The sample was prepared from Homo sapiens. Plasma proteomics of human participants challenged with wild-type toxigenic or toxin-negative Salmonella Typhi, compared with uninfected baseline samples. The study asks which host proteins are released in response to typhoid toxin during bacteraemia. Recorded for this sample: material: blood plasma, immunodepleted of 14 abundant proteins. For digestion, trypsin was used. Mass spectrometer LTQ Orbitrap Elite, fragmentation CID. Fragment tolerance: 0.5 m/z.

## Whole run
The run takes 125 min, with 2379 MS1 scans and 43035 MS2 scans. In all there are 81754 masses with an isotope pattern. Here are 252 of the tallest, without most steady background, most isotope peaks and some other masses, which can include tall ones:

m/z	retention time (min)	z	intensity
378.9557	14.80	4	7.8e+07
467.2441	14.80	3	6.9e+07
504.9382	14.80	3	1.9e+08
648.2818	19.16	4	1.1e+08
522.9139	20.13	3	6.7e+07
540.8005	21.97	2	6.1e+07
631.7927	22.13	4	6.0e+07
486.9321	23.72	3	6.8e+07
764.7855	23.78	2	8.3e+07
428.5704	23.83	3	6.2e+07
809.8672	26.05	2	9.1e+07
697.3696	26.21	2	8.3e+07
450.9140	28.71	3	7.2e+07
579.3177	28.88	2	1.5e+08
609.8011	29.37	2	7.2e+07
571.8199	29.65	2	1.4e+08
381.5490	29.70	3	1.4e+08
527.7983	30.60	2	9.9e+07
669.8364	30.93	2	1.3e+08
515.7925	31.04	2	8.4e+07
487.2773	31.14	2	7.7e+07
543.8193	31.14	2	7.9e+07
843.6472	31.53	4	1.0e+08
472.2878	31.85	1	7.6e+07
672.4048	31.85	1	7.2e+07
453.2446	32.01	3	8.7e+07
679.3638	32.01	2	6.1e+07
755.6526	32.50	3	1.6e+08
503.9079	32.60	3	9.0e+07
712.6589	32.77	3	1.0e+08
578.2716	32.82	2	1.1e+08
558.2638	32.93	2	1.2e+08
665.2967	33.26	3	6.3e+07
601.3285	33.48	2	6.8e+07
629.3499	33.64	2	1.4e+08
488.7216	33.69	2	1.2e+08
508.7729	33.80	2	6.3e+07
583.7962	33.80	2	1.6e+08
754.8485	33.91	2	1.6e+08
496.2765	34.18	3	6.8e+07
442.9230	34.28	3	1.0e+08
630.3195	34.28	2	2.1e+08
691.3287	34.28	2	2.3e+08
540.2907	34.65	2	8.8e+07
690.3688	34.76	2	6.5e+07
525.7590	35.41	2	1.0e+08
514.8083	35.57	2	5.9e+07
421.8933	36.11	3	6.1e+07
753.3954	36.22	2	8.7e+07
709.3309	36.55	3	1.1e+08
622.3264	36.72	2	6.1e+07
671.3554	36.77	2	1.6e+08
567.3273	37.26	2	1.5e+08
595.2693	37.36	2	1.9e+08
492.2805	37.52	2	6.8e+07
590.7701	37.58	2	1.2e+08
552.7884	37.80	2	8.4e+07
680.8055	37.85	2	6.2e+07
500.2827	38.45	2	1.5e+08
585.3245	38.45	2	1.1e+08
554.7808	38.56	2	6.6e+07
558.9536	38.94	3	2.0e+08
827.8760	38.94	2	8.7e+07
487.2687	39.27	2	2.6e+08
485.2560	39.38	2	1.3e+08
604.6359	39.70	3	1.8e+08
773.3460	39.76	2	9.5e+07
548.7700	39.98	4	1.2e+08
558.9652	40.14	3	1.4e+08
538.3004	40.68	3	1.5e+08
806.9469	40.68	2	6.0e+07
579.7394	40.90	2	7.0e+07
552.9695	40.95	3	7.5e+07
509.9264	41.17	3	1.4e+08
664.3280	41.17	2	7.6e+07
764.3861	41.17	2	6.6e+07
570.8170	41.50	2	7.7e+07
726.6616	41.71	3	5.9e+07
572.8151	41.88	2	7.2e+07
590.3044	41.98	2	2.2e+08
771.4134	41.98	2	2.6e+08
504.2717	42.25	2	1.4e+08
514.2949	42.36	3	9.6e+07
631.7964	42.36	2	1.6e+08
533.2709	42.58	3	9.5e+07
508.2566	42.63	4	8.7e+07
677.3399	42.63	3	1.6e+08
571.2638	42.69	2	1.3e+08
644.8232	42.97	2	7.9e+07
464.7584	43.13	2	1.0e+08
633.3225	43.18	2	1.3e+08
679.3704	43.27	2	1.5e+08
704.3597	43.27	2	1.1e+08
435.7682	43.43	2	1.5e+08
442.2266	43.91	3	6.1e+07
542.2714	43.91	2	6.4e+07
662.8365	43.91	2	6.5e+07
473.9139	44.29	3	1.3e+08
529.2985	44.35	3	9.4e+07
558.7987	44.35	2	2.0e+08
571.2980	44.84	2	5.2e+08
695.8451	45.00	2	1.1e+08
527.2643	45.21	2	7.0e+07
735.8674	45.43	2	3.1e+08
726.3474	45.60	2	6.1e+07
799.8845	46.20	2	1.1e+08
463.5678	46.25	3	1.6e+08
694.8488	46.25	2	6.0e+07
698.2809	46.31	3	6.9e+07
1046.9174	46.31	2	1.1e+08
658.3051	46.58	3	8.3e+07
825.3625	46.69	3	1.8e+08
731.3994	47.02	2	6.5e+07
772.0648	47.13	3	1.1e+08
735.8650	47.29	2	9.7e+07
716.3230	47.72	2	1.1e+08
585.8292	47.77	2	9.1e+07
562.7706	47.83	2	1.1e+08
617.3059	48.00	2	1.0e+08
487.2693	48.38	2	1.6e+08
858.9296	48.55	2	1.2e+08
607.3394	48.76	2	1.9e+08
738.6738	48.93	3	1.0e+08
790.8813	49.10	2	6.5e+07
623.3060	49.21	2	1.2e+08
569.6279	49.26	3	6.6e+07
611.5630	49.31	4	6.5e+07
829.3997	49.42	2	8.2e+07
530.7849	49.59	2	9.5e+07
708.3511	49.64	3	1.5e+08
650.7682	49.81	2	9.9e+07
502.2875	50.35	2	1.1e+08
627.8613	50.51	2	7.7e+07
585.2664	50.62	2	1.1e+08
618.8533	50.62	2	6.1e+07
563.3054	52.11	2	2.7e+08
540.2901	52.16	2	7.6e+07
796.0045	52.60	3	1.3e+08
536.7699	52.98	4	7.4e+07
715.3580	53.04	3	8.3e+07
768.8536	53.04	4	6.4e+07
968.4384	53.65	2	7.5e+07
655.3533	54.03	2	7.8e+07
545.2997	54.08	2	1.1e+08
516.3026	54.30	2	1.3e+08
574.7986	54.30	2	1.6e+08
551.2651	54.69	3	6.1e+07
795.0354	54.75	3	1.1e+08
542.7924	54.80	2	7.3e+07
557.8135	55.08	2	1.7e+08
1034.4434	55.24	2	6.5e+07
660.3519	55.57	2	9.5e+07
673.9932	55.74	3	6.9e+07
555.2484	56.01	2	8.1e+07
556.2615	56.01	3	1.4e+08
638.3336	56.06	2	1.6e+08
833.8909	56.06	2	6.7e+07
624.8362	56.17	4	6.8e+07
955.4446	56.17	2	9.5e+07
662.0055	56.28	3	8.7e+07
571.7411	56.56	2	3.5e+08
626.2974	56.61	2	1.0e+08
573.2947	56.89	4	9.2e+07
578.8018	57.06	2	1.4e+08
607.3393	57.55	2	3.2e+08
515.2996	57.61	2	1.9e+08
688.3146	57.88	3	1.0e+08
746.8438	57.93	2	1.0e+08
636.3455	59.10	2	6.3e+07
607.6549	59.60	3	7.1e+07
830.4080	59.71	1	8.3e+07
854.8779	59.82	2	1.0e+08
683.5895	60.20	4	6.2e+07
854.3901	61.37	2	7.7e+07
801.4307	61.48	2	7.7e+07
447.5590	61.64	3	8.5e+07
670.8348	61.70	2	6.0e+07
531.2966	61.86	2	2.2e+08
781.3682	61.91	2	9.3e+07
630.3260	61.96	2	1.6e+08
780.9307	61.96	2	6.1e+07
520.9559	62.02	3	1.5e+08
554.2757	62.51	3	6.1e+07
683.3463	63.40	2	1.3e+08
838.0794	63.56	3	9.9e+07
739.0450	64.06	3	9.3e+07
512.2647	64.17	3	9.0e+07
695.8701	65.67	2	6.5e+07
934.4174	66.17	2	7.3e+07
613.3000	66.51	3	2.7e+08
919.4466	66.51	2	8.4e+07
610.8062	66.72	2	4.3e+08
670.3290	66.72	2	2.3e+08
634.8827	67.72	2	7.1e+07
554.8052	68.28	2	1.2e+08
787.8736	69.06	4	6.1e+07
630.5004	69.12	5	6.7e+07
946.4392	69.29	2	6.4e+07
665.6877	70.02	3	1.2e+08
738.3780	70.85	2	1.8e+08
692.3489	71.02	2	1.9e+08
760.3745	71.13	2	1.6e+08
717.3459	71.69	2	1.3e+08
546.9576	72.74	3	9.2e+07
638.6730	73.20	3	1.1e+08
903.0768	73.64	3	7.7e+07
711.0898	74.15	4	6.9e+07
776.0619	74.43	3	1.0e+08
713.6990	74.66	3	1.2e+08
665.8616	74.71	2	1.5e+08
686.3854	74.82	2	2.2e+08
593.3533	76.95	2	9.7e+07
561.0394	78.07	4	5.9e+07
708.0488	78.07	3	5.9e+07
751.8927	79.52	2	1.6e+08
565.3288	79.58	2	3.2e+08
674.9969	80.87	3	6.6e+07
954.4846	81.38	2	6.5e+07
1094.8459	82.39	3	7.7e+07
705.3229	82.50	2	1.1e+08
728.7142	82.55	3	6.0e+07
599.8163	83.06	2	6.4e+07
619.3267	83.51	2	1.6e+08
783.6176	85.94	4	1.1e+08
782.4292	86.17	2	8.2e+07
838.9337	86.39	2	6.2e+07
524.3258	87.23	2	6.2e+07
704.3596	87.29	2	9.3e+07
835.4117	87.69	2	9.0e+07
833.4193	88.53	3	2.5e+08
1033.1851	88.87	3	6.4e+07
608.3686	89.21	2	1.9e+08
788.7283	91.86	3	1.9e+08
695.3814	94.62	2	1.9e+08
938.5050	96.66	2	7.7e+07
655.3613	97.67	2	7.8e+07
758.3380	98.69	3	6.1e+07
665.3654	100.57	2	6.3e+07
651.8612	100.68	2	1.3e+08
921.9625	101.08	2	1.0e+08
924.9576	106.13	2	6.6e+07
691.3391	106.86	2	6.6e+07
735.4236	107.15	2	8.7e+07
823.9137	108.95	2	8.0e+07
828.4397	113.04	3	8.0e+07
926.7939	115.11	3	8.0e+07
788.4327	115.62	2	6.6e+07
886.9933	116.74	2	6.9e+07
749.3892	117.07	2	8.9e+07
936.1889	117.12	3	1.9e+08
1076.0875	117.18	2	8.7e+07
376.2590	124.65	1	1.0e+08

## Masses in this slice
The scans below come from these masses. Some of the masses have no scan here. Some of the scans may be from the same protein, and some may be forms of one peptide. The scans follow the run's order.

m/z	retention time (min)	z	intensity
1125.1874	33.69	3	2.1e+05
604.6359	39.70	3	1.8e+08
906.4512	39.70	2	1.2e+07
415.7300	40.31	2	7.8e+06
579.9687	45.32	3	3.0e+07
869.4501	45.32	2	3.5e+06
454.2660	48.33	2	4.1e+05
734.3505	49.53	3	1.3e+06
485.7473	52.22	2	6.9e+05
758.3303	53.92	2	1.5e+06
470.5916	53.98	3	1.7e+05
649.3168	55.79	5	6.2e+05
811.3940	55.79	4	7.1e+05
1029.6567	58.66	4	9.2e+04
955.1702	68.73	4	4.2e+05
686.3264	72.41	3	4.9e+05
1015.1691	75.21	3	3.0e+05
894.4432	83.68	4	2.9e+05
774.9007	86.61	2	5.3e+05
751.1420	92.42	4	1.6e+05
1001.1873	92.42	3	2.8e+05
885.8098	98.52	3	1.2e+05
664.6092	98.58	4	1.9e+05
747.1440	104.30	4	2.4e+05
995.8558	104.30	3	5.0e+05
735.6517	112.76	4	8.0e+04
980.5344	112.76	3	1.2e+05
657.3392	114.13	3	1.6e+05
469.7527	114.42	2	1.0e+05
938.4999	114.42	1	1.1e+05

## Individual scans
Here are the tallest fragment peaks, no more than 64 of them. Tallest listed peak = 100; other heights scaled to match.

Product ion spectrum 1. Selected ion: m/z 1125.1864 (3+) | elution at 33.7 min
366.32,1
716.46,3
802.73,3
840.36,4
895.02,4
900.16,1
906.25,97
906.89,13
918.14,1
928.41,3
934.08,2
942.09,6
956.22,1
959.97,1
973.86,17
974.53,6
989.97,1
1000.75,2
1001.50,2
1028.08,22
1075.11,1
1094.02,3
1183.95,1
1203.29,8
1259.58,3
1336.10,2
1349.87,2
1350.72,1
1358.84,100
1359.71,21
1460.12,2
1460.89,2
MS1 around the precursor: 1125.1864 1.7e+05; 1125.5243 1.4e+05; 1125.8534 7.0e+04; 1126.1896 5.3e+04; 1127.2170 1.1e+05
Potential peptides: {"ETSHTTAAATGRSSHADAREC(+57.02)AISTQAEQEAK with an M+1 precursor": "25%"}
Matched peaks: 1358.84 b14 or y26++, 906.25 y26+++, 973.86 y28+++, 974.53 y9-NH3, 895.02 y16-H2O++, 1460.12 y28++

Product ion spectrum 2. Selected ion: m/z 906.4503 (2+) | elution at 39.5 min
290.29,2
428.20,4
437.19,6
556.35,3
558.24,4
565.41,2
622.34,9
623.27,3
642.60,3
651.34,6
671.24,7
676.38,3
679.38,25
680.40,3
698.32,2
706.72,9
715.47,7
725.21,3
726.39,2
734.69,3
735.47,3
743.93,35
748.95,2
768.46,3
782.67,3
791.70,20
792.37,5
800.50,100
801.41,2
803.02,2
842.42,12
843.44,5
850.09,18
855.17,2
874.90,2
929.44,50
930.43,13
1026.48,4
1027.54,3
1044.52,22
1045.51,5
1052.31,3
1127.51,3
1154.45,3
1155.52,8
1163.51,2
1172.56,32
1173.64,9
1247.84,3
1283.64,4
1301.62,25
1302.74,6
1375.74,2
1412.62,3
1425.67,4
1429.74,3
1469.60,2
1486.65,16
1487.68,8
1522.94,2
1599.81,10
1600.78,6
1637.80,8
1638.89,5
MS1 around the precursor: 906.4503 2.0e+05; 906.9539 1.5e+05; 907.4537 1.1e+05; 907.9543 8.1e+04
Potential peptides: {"IVLGQEQDSYGGKFDR": "99%"}
Matched peaks: 800.50 y14++, 929.44 y8, 743.93 y13++, 1172.56 y10, 679.38 y6, 1301.62 y11, 1044.52 y9, 850.09 y15++, 1486.65 y13, 930.43 y8 isotope, 842.42 y7, 1599.81 y14, 622.34 y5 or b6-H2O, 1173.64 y10 isotope, 1637.80 b15, 1155.52 y10-NH3, 1487.68 y13 isotope, 715.47 y12++, 651.34 y11++, 1302.74 y11 isotope, 1600.78 y14 isotope, 437.19 y3, 1638.89 b15 isotope, 843.44 y7 isotope, 1045.51 y9 isotope, 1283.64 y11-H2O, 1026.48 y9-H2O, 768.46 b7, 1412.62 y12-NH3, 1429.74 y12, 680.40 y6 isotope, 1154.45 y10-H2O, 1469.60 y13-NH3, 1375.74 b13, 290.29 y2, 565.41 y4

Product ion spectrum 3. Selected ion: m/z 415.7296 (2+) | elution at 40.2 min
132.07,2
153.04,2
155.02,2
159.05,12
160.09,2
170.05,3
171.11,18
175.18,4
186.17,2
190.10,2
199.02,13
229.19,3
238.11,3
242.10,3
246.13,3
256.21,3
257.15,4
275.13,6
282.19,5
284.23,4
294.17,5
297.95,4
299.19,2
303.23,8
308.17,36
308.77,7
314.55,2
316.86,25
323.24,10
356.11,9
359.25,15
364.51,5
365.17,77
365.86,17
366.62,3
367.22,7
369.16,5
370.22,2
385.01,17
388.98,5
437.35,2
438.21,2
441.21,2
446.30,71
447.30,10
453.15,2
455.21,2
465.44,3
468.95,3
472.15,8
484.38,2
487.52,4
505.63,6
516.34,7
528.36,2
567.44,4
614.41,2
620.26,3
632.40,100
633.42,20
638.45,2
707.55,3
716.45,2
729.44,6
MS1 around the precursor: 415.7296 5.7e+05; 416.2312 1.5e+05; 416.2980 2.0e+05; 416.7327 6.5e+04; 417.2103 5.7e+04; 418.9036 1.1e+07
Potential peptides: {"(+42.01)-RVSEAAR": "50%"}
Matched peaks: 632.40 y6, 446.30 y4, 316.86 y6++ or y3, 633.42 y6 isotope, 171.11 a1, 385.01 b3, 199.02 b1, 447.30 y4 isotope, 367.22 b3-H2O, 175.18 y1, 246.13 y2

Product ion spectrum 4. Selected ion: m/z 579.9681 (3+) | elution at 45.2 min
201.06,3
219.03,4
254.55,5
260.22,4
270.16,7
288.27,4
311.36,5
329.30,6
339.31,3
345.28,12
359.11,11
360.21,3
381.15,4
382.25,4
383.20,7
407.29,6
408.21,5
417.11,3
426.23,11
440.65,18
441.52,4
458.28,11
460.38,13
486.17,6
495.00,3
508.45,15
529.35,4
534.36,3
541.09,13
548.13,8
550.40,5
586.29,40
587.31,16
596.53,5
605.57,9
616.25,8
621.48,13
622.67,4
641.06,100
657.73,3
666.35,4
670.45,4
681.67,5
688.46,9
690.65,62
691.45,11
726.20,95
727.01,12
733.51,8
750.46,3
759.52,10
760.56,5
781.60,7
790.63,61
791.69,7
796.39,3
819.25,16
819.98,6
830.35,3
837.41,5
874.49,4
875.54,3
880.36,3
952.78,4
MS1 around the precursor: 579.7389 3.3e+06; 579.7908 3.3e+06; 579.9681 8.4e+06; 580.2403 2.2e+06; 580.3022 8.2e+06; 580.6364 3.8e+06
Potential peptides: {"TGEAVAEKDSEITFIK": "99%"}
Matched peaks: 641.06 y11++, 726.20 y13++, 690.65 y12++, 790.63 y14++, 819.25 y15++, 508.45 y4, 621.48 y5, 541.09 y9++, 359.11 b4, 458.28 b5, 605.57 y10++, 616.25 b12++, 733.51 y6-NH3, 270.16 b3-H2O, 407.29 y3, 837.41 y7, 529.35 b6, 666.35 b13++, 288.27 b3, 622.67 y5 isotope, 495.00 b10++, 750.46 y6, 360.21 b4 isotope

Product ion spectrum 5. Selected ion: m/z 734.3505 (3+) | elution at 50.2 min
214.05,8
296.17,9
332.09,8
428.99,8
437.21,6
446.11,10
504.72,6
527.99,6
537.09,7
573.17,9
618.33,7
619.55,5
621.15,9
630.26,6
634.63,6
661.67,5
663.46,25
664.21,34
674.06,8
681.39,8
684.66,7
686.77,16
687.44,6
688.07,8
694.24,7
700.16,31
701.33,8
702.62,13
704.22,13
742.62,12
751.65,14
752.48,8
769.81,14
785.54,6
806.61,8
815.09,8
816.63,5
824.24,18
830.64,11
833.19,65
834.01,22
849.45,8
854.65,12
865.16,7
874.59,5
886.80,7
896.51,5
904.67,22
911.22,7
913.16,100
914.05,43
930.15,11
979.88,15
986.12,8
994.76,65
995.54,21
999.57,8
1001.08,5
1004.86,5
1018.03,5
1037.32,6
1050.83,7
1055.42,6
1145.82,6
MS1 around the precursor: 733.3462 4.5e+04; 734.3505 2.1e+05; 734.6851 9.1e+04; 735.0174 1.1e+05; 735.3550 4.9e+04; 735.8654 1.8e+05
Potential peptides: {"(+27.99)-GQYC(+57.02)YELDEKAVRPGYPK": "80%"}
Matched peaks: 913.16 y15++, 833.19 y14++, 994.76 y16++, 700.16 b5, 663.46 y16+++, 686.77 y12++, 979.88 b16++, 751.65 y13++, 742.62 y13-H2O++ or b12++, 446.11 y4-H2O, 573.17 y10++, 214.05 b2, 701.33 b5 isotope, 537.09 b4, 630.26 y11++, 816.63 y7

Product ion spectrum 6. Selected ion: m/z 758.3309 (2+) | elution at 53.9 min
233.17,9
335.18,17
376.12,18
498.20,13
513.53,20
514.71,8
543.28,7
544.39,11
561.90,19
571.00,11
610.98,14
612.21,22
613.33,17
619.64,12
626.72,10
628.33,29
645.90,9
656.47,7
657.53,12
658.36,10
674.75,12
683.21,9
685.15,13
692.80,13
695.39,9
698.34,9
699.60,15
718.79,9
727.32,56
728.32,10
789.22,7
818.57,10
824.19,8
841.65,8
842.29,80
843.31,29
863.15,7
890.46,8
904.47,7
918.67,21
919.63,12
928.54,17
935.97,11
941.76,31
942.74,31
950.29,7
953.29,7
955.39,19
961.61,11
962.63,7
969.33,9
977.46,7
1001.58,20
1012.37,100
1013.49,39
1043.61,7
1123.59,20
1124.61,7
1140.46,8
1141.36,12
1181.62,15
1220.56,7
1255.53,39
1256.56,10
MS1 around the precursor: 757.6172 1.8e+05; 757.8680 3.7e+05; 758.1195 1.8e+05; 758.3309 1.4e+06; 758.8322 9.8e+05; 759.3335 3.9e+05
Potential peptides: {"FLDQGLDDNYC(+57.02)R": "99%"}
Matched peaks: 1012.37 y8, 842.29 y6, 727.32 y5, 1013.49 y8 isotope, 1255.53 y10, 843.31 y6 isotope, 628.33 y10++, 612.21 y4, 955.39 y7, 376.12 b3, 335.18 y2, 1181.62 b10, 498.20 y3, 571.00 y9++, 728.32 y5 isotope, 1256.56 y10 isotope, 233.17 a2, 1140.46 y9, 824.19 y6-H2O, 656.47 b6-H2O, 543.28 b5-H2O, 904.47 b8

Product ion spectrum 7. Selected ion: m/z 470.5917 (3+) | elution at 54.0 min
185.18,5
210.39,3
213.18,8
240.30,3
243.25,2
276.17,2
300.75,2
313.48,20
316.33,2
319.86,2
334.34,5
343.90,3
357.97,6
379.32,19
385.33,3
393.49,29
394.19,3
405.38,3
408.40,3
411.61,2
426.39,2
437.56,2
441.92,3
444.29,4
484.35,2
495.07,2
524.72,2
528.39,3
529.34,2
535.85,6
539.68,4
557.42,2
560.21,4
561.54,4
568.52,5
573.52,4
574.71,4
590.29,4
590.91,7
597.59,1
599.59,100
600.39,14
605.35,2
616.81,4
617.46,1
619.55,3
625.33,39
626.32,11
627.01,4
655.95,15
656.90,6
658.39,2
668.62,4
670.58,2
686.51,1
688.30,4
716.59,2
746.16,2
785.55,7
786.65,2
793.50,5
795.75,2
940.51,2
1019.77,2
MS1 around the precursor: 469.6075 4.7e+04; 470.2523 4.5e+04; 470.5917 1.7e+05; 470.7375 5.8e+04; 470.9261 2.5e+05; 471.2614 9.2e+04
Potential peptides: {"VIEKFPAPVHIC(+57.02)": "99%"}
Matched peaks: 599.59 y10++, 625.33 y5, 393.49 b7++, 313.48 y5++, 655.95 y11++, 626.32 y5 isotope, 213.18 b2, 785.55 b7, 357.97 b6++, 185.18 a2, 793.50 y7, 441.92 b8++, 528.39 y4, 786.65 b7 isotope, 940.51 y8

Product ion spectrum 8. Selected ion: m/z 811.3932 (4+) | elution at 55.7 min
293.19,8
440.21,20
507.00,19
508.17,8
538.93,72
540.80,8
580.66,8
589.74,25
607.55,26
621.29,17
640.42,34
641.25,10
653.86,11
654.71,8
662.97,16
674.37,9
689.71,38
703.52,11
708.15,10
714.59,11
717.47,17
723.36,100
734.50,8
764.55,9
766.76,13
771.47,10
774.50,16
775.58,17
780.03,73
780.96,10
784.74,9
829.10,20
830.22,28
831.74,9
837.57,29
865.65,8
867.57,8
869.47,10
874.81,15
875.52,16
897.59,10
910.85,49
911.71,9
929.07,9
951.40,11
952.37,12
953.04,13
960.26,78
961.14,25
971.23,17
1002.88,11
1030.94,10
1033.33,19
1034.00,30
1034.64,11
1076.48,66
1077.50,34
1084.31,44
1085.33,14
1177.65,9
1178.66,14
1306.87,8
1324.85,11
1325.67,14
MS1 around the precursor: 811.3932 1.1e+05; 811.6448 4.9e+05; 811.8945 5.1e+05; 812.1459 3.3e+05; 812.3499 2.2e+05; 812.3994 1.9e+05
Potential peptides: {"C(+57.02)KEVKVEKPTADAEAYVFTPNMIC(+57.02)AGGEK": "90%"}
Matched peaks: 723.36 b19+++, 960.26 b17++, 538.93 y10++, 1076.48 y10, 910.85 b16++, 1084.31 b19++, 689.71 b18+++, 1077.50 y10 isotope, 640.42 b17+++, 1034.00 b18++, 607.55 b16+++, 829.10 b15++, 621.29 y6, 662.97 y12++, 1324.85 y12, 1177.65 y11, 734.50 y7, 540.80 b9-H2O++, 865.65 y8

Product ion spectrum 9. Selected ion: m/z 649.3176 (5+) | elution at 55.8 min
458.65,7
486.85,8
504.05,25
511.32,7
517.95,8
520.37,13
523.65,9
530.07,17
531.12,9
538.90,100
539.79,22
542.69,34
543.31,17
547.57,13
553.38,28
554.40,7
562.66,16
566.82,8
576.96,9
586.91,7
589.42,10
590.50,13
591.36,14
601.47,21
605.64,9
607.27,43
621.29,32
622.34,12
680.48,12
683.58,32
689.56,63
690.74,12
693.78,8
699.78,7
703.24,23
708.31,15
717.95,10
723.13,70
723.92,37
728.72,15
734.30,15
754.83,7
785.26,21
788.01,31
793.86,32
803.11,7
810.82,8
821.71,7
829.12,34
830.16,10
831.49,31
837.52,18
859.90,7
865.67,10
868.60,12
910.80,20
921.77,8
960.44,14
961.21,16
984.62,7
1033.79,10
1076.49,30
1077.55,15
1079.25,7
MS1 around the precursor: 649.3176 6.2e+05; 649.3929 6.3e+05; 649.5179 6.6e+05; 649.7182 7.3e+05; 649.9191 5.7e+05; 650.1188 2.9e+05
Same neutral mass as scan 8, in a different charge state and at about the same time. The peaks in common include that scan's b17++, b18++, b18+++, b19+++, y6, y7, y10 and y10++.
Potential peptides: {"C(+57.02)KEVKVEKPTADAEAYVFTPNMIC(+57.02)AGGEK": "90%"}
Matched peaks: 538.90 y10++, 723.13 b19+++, 689.56 b18+++, 829.12 b15++, 793.86 y14++ or b14++, 621.29 y6, 1076.49 y10, 910.80 b16++, 1077.55 y10 isotope, 734.30 y7, 960.44 b17++, 622.34 y6 isotope, 589.42 y11++, 1033.79 b18++, 984.62 b8-NH3

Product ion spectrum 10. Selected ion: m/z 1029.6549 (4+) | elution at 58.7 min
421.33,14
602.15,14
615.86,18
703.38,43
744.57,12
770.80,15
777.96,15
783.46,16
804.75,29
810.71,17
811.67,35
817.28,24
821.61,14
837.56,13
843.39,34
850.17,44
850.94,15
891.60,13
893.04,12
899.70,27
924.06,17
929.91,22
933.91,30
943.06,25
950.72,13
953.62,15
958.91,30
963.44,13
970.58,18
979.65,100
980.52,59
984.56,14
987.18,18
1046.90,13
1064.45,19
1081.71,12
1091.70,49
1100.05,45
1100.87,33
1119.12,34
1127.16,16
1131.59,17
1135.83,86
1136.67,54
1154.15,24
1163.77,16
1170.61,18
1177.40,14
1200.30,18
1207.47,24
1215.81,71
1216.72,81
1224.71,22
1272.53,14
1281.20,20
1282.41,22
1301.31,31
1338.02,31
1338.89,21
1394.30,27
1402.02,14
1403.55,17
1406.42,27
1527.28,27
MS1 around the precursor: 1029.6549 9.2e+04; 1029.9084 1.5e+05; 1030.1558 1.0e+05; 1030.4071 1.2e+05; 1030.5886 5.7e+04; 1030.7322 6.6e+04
Potential peptides: {"SKSC(+57.02)EDIDEC(+57.02)SENMC(+57.02)AQLC(+57.02)VNYP(+15.99)GGYTC(+57.02)YC(+57.02)DGKK with an M+1 precursor": "80%", "SKSC(+57.02)EDIDEC(+57.02)SENM(+15.99)C(+57.02)AQLC(+57.02)VNYPGGYTC(+57.02)YC(+57.02)DGKK with an M+1 precursor": "10%"}
These differ only in where the modification sits.
Matched peaks for the first candidate: 979.65 y16++, 1135.83 y19++, 1215.81 y20++, 1100.05 y18++, 850.17 y14++, 843.39 b14++, 1338.02 y22++, 958.91 b16++, 1207.47 b10-NH3, 1281.20 y21++, 1064.45 b9, 1403.55 y12-H2O, 777.96 b13++, 1177.40 y9-NH3

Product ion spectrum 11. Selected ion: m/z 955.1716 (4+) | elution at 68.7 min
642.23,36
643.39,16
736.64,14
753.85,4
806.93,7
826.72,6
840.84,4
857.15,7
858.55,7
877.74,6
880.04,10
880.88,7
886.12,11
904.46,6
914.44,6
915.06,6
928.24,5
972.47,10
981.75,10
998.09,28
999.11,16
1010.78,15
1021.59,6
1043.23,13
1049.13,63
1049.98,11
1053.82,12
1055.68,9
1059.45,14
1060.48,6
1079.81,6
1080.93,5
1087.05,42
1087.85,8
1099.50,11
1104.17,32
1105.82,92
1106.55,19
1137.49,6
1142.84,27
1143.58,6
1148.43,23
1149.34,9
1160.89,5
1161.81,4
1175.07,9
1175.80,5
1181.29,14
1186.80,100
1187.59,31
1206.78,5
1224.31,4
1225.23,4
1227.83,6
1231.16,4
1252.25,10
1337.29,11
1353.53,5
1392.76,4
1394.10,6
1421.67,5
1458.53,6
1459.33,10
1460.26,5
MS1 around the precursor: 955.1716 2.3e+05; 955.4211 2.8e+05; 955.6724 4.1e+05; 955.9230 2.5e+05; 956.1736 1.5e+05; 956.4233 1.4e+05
Potential peptides: {"FLDQGLDDNYC(+57.02)RNPDGSERPWC(+57.02)YTTDPQIER": "99%"}
Matched peaks: 1186.80 y29+++, 1105.82 y27+++, 1049.13 b18++, 642.23 y5, 1104.17 y18++, 998.09 y16++, 1148.43 y28+++, 643.39 y5 isotope, 1010.78 y24+++, 736.64 y18+++, 1059.45 b26+++, 972.47 y23+++, 880.04 y21+++, 1055.68 y17++, 858.55 y7, 904.46 b8, 1175.80 b20++

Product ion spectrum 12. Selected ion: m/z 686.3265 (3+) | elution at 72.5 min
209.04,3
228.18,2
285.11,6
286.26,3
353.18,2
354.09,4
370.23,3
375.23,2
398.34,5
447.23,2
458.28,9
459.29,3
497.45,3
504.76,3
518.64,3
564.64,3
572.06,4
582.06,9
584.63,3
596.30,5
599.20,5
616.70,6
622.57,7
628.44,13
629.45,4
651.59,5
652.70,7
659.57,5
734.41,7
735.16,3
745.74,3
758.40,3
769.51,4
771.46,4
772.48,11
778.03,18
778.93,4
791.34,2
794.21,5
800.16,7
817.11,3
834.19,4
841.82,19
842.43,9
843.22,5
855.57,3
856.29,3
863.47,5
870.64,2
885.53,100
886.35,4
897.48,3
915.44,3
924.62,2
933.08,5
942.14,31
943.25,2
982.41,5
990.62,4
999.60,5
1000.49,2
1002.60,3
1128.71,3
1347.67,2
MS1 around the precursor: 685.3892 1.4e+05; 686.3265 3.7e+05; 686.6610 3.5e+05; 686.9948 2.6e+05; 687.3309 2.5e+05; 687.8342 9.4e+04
Potential peptides: {"SSLSQSYLYIDWTDNHK": "99%"}
Matched peaks: 885.53 y14++, 942.14 y15++, 841.82 y13++, 778.03 y12++, 628.44 y15+++, 458.28 y7++, 734.41 y11++, 398.34 y3, 915.44 y7, 897.48 y7-H2O, 375.23 b4

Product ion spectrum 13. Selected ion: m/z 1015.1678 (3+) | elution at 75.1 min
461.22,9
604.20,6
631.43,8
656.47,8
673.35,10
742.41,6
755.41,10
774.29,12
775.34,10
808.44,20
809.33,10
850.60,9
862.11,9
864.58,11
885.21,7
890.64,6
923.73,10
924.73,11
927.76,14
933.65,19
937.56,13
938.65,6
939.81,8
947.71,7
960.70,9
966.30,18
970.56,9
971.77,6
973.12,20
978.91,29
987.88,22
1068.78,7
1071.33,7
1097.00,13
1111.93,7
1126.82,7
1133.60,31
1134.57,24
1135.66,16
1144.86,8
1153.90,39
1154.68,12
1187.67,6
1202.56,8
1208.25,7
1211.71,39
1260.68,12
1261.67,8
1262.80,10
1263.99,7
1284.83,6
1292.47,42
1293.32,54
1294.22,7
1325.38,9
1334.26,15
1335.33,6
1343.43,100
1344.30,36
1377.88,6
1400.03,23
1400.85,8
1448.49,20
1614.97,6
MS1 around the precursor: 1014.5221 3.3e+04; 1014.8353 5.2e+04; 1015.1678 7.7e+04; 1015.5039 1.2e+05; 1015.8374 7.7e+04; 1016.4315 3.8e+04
Potential peptides: unknown

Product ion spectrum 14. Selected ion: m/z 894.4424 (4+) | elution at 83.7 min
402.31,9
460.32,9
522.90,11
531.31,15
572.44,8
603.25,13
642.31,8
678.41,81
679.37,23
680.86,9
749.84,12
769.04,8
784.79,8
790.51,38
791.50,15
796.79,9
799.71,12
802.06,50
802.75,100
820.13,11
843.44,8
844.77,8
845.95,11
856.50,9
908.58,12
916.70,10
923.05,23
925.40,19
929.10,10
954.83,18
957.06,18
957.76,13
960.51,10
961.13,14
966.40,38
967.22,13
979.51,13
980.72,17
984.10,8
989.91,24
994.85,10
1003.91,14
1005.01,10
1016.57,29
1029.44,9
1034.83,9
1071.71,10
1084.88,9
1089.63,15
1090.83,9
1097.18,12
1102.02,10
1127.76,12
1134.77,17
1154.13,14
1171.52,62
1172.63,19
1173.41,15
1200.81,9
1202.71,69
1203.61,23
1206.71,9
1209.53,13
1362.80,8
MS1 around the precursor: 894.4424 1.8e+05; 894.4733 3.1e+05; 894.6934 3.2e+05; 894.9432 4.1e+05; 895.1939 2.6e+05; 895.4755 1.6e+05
Potential peptides: {"LKC(+57.02)QPVDC(+57.02)GIPESIEN(+0.98)GKVEDPESTLFGSVIR": "75%"}
Matched peaks: 678.41 y6, 1202.71 y22++, 1171.52 b10, 802.06 y22+++, 966.40 b26+++, 989.91 y18++, 679.37 y6 isotope, 1172.63 b10 isotope, 925.40 y17++, 531.31 y5, 1089.63 y20++, 1154.13 y21++, 979.51 y9, 799.71 b14++, 402.31 b3, 784.79 b21-H2O+++

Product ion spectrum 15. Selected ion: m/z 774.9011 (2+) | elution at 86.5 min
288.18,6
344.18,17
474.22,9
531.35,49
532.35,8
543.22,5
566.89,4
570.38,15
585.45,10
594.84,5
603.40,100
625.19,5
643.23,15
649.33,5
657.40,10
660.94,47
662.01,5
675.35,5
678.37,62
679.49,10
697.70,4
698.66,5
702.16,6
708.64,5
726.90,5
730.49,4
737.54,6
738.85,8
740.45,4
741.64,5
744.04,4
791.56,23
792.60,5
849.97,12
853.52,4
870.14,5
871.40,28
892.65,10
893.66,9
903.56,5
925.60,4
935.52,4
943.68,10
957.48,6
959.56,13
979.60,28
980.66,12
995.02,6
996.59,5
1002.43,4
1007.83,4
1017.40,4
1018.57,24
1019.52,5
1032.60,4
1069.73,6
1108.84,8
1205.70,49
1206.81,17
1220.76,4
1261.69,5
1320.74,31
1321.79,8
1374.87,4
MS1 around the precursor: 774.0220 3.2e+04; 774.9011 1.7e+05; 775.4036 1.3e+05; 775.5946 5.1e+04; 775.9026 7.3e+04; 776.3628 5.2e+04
Potential peptides: {"VEDPESTLFGSVIR": "99%"}
Matched peaks: 603.40 y11++, 678.37 y6, 531.35 y5, 1205.70 y11, 660.94 y12++, 1320.74 y12, 871.40 b8, 979.60 y9, 1018.57 b9, 791.56 y7, 1206.81 y11 isotope, 344.18 b3, 570.38 b5, 980.66 y9 isotope, 657.40 b6, 679.49 y6 isotope, 892.65 y8, 474.22 y4, 1108.84 y10, 532.35 y5 isotope, 1321.79 y12 isotope, 288.18 y2, 1019.52 b9 isotope, 1261.69 b12, 792.60 y7 isotope, 853.52 b8-H2O, 740.45 b7-H2O, 1374.87 b13

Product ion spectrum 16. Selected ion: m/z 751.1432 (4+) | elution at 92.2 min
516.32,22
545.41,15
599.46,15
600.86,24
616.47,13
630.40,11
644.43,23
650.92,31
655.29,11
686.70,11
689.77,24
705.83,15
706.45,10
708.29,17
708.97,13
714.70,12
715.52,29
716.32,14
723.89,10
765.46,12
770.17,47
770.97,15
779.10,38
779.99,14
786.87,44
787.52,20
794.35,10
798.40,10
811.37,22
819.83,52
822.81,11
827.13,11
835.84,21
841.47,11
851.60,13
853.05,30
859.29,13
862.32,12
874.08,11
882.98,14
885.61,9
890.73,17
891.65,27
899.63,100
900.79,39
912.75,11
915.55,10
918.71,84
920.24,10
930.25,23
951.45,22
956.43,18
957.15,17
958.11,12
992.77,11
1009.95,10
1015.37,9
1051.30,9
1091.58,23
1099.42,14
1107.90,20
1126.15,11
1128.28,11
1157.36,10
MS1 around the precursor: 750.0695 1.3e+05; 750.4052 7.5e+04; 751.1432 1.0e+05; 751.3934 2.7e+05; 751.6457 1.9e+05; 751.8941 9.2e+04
Potential peptides: {"GLFQVVSGGM(+15.99)VLQLQQGDQVWVEKDPK": "99%"}
Matched peaks: 899.63 y15++, 819.83 y22+++, 786.87 y21+++, 779.10 y13++, 650.92 y11++, 853.05 y23+++, 715.52 y6, 644.43 b6, 1091.58 b11, 1107.90 y19++, 787.52 b15++, 545.41 b5, 716.32 y6 isotope, 851.60 b16++, 616.47 y5 or a6, 1051.30 b20++

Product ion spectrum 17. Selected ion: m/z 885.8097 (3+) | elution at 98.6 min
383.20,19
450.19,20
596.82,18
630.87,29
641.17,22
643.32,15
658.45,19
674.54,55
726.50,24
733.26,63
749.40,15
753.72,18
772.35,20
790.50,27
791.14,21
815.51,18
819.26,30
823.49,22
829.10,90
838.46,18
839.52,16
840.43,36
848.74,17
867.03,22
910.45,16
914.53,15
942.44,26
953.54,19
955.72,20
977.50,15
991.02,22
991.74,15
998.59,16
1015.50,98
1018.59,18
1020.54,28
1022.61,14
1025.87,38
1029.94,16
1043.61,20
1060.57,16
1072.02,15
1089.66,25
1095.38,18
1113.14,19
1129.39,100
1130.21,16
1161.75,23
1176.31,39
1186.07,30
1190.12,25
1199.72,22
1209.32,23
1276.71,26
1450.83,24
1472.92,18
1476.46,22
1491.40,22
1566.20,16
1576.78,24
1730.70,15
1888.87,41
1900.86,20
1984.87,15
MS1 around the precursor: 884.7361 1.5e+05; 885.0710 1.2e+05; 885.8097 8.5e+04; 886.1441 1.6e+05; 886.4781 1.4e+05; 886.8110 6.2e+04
Against scan 4, this peptide measures about 917.52 Da heavier. Recurring here: scan 4's y11++ and y15++. Moved by the same mass, divided by the ion's charge: that scan's b4 to 1276.71 (b12 here), b10++ to 953.54 (b18++ here).
Potential peptides: {"ATLLDIYKTGEAVAEKDSEITFIK": "99%"}
Matched peaks: 1129.39 y20++, 1015.50 y18++, 819.26 y15++, 1186.07 y21++, 790.50 b7 or y14++, 1276.71 b12, 1450.83 y13, 641.17 y11++, 772.35 b7-H2O, 953.54 b18++, 910.45 b17++, 1072.02 y19++

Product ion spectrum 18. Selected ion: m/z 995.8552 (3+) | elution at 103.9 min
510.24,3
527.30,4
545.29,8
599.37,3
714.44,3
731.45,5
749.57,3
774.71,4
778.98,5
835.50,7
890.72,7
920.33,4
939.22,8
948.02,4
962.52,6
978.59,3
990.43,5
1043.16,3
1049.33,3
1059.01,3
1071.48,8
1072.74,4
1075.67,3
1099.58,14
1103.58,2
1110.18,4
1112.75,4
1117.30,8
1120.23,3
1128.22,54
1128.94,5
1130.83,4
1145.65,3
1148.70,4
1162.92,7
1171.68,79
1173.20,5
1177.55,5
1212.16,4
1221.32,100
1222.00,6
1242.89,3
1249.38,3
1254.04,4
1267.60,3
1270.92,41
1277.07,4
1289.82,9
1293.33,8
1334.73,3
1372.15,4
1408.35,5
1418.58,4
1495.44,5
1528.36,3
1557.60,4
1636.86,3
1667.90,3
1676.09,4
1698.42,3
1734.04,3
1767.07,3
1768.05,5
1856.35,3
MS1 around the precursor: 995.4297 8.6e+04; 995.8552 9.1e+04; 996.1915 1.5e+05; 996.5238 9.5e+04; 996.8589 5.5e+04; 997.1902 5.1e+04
Compared with scan 16, this peptide measures about 16.00 Da lighter. The peaks in common include scan 16's b5 and y13++. Moved by the same mass, divided by the ion's charge: that scan's b11 to 1075.67, b20++ to 1043.16, y19++ to 1099.58.
Potential peptides: {"GLFQVVSGGMVLQLQQGDQVWVEKDPK": "99%"}
Matched peaks: 1221.32 y22++, 1171.68 y21++, 1128.22 y20++, 1270.92 y23++, 1099.58 y19++, 939.22 y25+++, 545.29 b5, 835.50 y14++, 778.98 y13++, 731.45 b7, 1408.35 y25++, 527.30 b5-H2O, 1667.90 b16-H2O, 1075.67 b11, 1043.16 b20++, 1334.73 y24++

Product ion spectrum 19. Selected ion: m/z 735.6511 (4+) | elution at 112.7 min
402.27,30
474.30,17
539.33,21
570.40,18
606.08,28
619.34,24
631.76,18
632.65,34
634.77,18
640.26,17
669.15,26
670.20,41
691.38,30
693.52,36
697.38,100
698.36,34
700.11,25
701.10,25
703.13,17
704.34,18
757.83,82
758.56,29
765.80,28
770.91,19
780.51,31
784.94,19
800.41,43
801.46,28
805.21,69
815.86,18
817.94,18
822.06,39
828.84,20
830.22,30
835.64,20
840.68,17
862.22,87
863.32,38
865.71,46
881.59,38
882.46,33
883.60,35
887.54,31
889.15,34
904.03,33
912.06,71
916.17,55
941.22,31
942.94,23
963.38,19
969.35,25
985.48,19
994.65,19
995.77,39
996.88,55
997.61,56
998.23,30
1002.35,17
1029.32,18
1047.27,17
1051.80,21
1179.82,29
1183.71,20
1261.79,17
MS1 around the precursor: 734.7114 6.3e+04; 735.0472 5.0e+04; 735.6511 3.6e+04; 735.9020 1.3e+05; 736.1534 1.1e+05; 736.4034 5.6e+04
Potential peptides: {"M(+15.99)VETTAYALLTSLNLKDINYVNPVIK": "90%"}
Matched peaks: 997.61 b18++, 916.17 y16++, 865.71 y15++, 822.06 y14++ or y22+++, 883.60 b16++, 941.22 b17++, 765.80 y13++, 1029.32 y18++, 570.40 y5

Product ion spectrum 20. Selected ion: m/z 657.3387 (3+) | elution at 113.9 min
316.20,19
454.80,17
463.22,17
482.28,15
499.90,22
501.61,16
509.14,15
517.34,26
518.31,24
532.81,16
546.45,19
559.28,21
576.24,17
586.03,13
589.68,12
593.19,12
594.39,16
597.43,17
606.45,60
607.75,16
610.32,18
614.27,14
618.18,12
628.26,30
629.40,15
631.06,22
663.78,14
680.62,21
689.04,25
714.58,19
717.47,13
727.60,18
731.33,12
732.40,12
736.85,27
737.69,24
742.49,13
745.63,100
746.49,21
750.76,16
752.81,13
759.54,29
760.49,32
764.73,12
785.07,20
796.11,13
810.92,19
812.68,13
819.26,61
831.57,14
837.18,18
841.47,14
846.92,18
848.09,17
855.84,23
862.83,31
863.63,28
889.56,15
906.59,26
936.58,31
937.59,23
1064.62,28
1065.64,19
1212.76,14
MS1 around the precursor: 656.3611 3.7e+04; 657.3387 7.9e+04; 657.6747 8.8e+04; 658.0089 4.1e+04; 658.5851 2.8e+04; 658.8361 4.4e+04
Potential peptides: {"(+27.99)-FASFIDKVQFLEQQNK": "80%"}
Matched peaks: 745.63 y12++, 819.26 y13++, 606.45 b10++, 936.58 b8, 862.83 y14++, 759.54 y6, 1064.62 b9, 906.59 y7, 517.34 y4, 689.04 y11++, 937.59 b8 isotope, 855.84 b14++, 1065.64 b9 isotope, 316.20 b3-H2O, 727.60 b12++, 597.43 b10-H2O++, 594.39 b5, 532.81 b9++, 742.49 y6-NH3

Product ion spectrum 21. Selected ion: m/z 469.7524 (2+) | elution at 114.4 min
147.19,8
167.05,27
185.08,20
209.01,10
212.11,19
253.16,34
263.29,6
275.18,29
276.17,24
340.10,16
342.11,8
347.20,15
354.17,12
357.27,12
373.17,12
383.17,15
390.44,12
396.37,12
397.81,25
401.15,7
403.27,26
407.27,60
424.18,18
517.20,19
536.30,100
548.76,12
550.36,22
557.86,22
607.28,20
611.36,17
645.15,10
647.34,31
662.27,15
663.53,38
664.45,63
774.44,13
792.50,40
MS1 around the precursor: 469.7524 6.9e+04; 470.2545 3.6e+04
Potential peptides: {"(+27.99)-VFQFLEK": "90%"}
Matched peaks: 536.30 y4, 664.45 y5, 792.50 b6, 663.53 b5, 275.18 b2, 403.27 b3, 550.36 b4, 774.44 b6-H2O, 147.19 y1

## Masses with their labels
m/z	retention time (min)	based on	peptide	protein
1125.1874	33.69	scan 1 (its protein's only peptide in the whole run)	ETSHTTAAATGRSSHADAREC(+57.02)AISTQAEQEAK with an M+1 precursor (only a guess)	ALPK2, if the peptide is right (rests on one peptide)
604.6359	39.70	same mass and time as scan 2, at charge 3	IVLGQEQDSYGGKFDR	APCS
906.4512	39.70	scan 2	IVLGQEQDSYGGKFDR	APCS
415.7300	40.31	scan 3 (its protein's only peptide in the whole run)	(+42.01)-RVSEAAR (uncertain)	SRCIN1, if the peptide is right (rests on one peptide)
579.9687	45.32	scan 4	TGEAVAEKDSEITFIK	C5
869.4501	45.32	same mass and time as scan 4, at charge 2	TGEAVAEKDSEITFIK	C5
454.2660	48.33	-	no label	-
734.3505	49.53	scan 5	(+27.99)-GQYC(+57.02)YELDEKAVRPGYPK (uncertain)	VTN, if the peptide is right
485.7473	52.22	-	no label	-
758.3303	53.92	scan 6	FLDQGLDDNYC(+57.02)R	MST1 (or a close relative)
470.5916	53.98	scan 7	VIEKFPAPVHIC(+57.02)	APCS
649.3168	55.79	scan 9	C(+57.02)KEVKVEKPTADAEAYVFTPNMIC(+57.02)AGGEK	C1S
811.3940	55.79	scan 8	C(+57.02)KEVKVEKPTADAEAYVFTPNMIC(+57.02)AGGEK	C1S
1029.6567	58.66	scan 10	SKSC(+57.02)EDIDEC(+57.02)SENMC(+57.02)AQLC(+57.02)VNYP(+15.99)GGYTC(+57.02)YC(+57.02)DGKK with an M+1 precursor (site uncertain)	PROS1
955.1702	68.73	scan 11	FLDQGLDDNYC(+57.02)RNPDGSERPWC(+57.02)YTTDPQIER	MST1 (or a close relative)
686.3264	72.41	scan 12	SSLSQSYLYIDWTDNHK	C5
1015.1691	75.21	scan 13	no label	-
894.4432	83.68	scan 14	LKC(+57.02)QPVDC(+57.02)GIPESIEN(+0.98)GKVEDPESTLFGSVIR (uncertain)	C1S, if the peptide is right
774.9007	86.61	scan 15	VEDPESTLFGSVIR	C1S
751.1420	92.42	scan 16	GLFQVVSGGM(+15.99)VLQLQQGDQVWVEKDPK	C1QA
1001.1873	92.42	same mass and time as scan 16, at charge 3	GLFQVVSGGM(+15.99)VLQLQQGDQVWVEKDPK	C1QA
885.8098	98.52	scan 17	ATLLDIYKTGEAVAEKDSEITFIK	C5
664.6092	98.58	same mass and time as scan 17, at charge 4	ATLLDIYKTGEAVAEKDSEITFIK	C5
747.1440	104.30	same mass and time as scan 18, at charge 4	GLFQVVSGGMVLQLQQGDQVWVEKDPK	C1QA
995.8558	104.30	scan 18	GLFQVVSGGMVLQLQQGDQVWVEKDPK	C1QA
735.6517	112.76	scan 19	M(+15.99)VETTAYALLTSLNLKDINYVNPVIK	C5
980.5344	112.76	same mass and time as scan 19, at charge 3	M(+15.99)VETTAYALLTSLNLKDINYVNPVIK	C5
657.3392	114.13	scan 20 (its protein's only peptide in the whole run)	(+27.99)-FASFIDKVQFLEQQNK (uncertain)	KRT4 (or a close relative), a contaminant, if the peptide is right (rests on one peptide)
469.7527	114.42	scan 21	(+27.99)-VFQFLEK	C5 (or a close relative)
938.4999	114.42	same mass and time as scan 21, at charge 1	(+27.99)-VFQFLEK	C5 (or a close relative)

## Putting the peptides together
- Scans 2 and 7: 2 peptides of Serum amyloid P-component (APCS, P02743). These scans cover residues 103-114 and 150-165 of its 223 residues.
- Scans 4, 12, 17, 19 and 21: 5 peptides of Complement C5 (C5, P01031). These scans cover residues 458-474, 623-629, 1247-1272 and 1579-1602 of its 1676 residues. 1 of the peptides could also come from a close relative.
- Scans 6 and 11: 2 peptides of Hepatocyte growth factor-like protein (MST1, P26927). These scans cover residues 230-260 of its 711 residues. Each could also come from a close relative.
- Scans 8, 9 and 15: 2 peptides of Complement C1s subcomponent (C1S, P09871). These scans cover residues 370-383 and 595-623 of its 688 residues. Scan 14 may belong here too.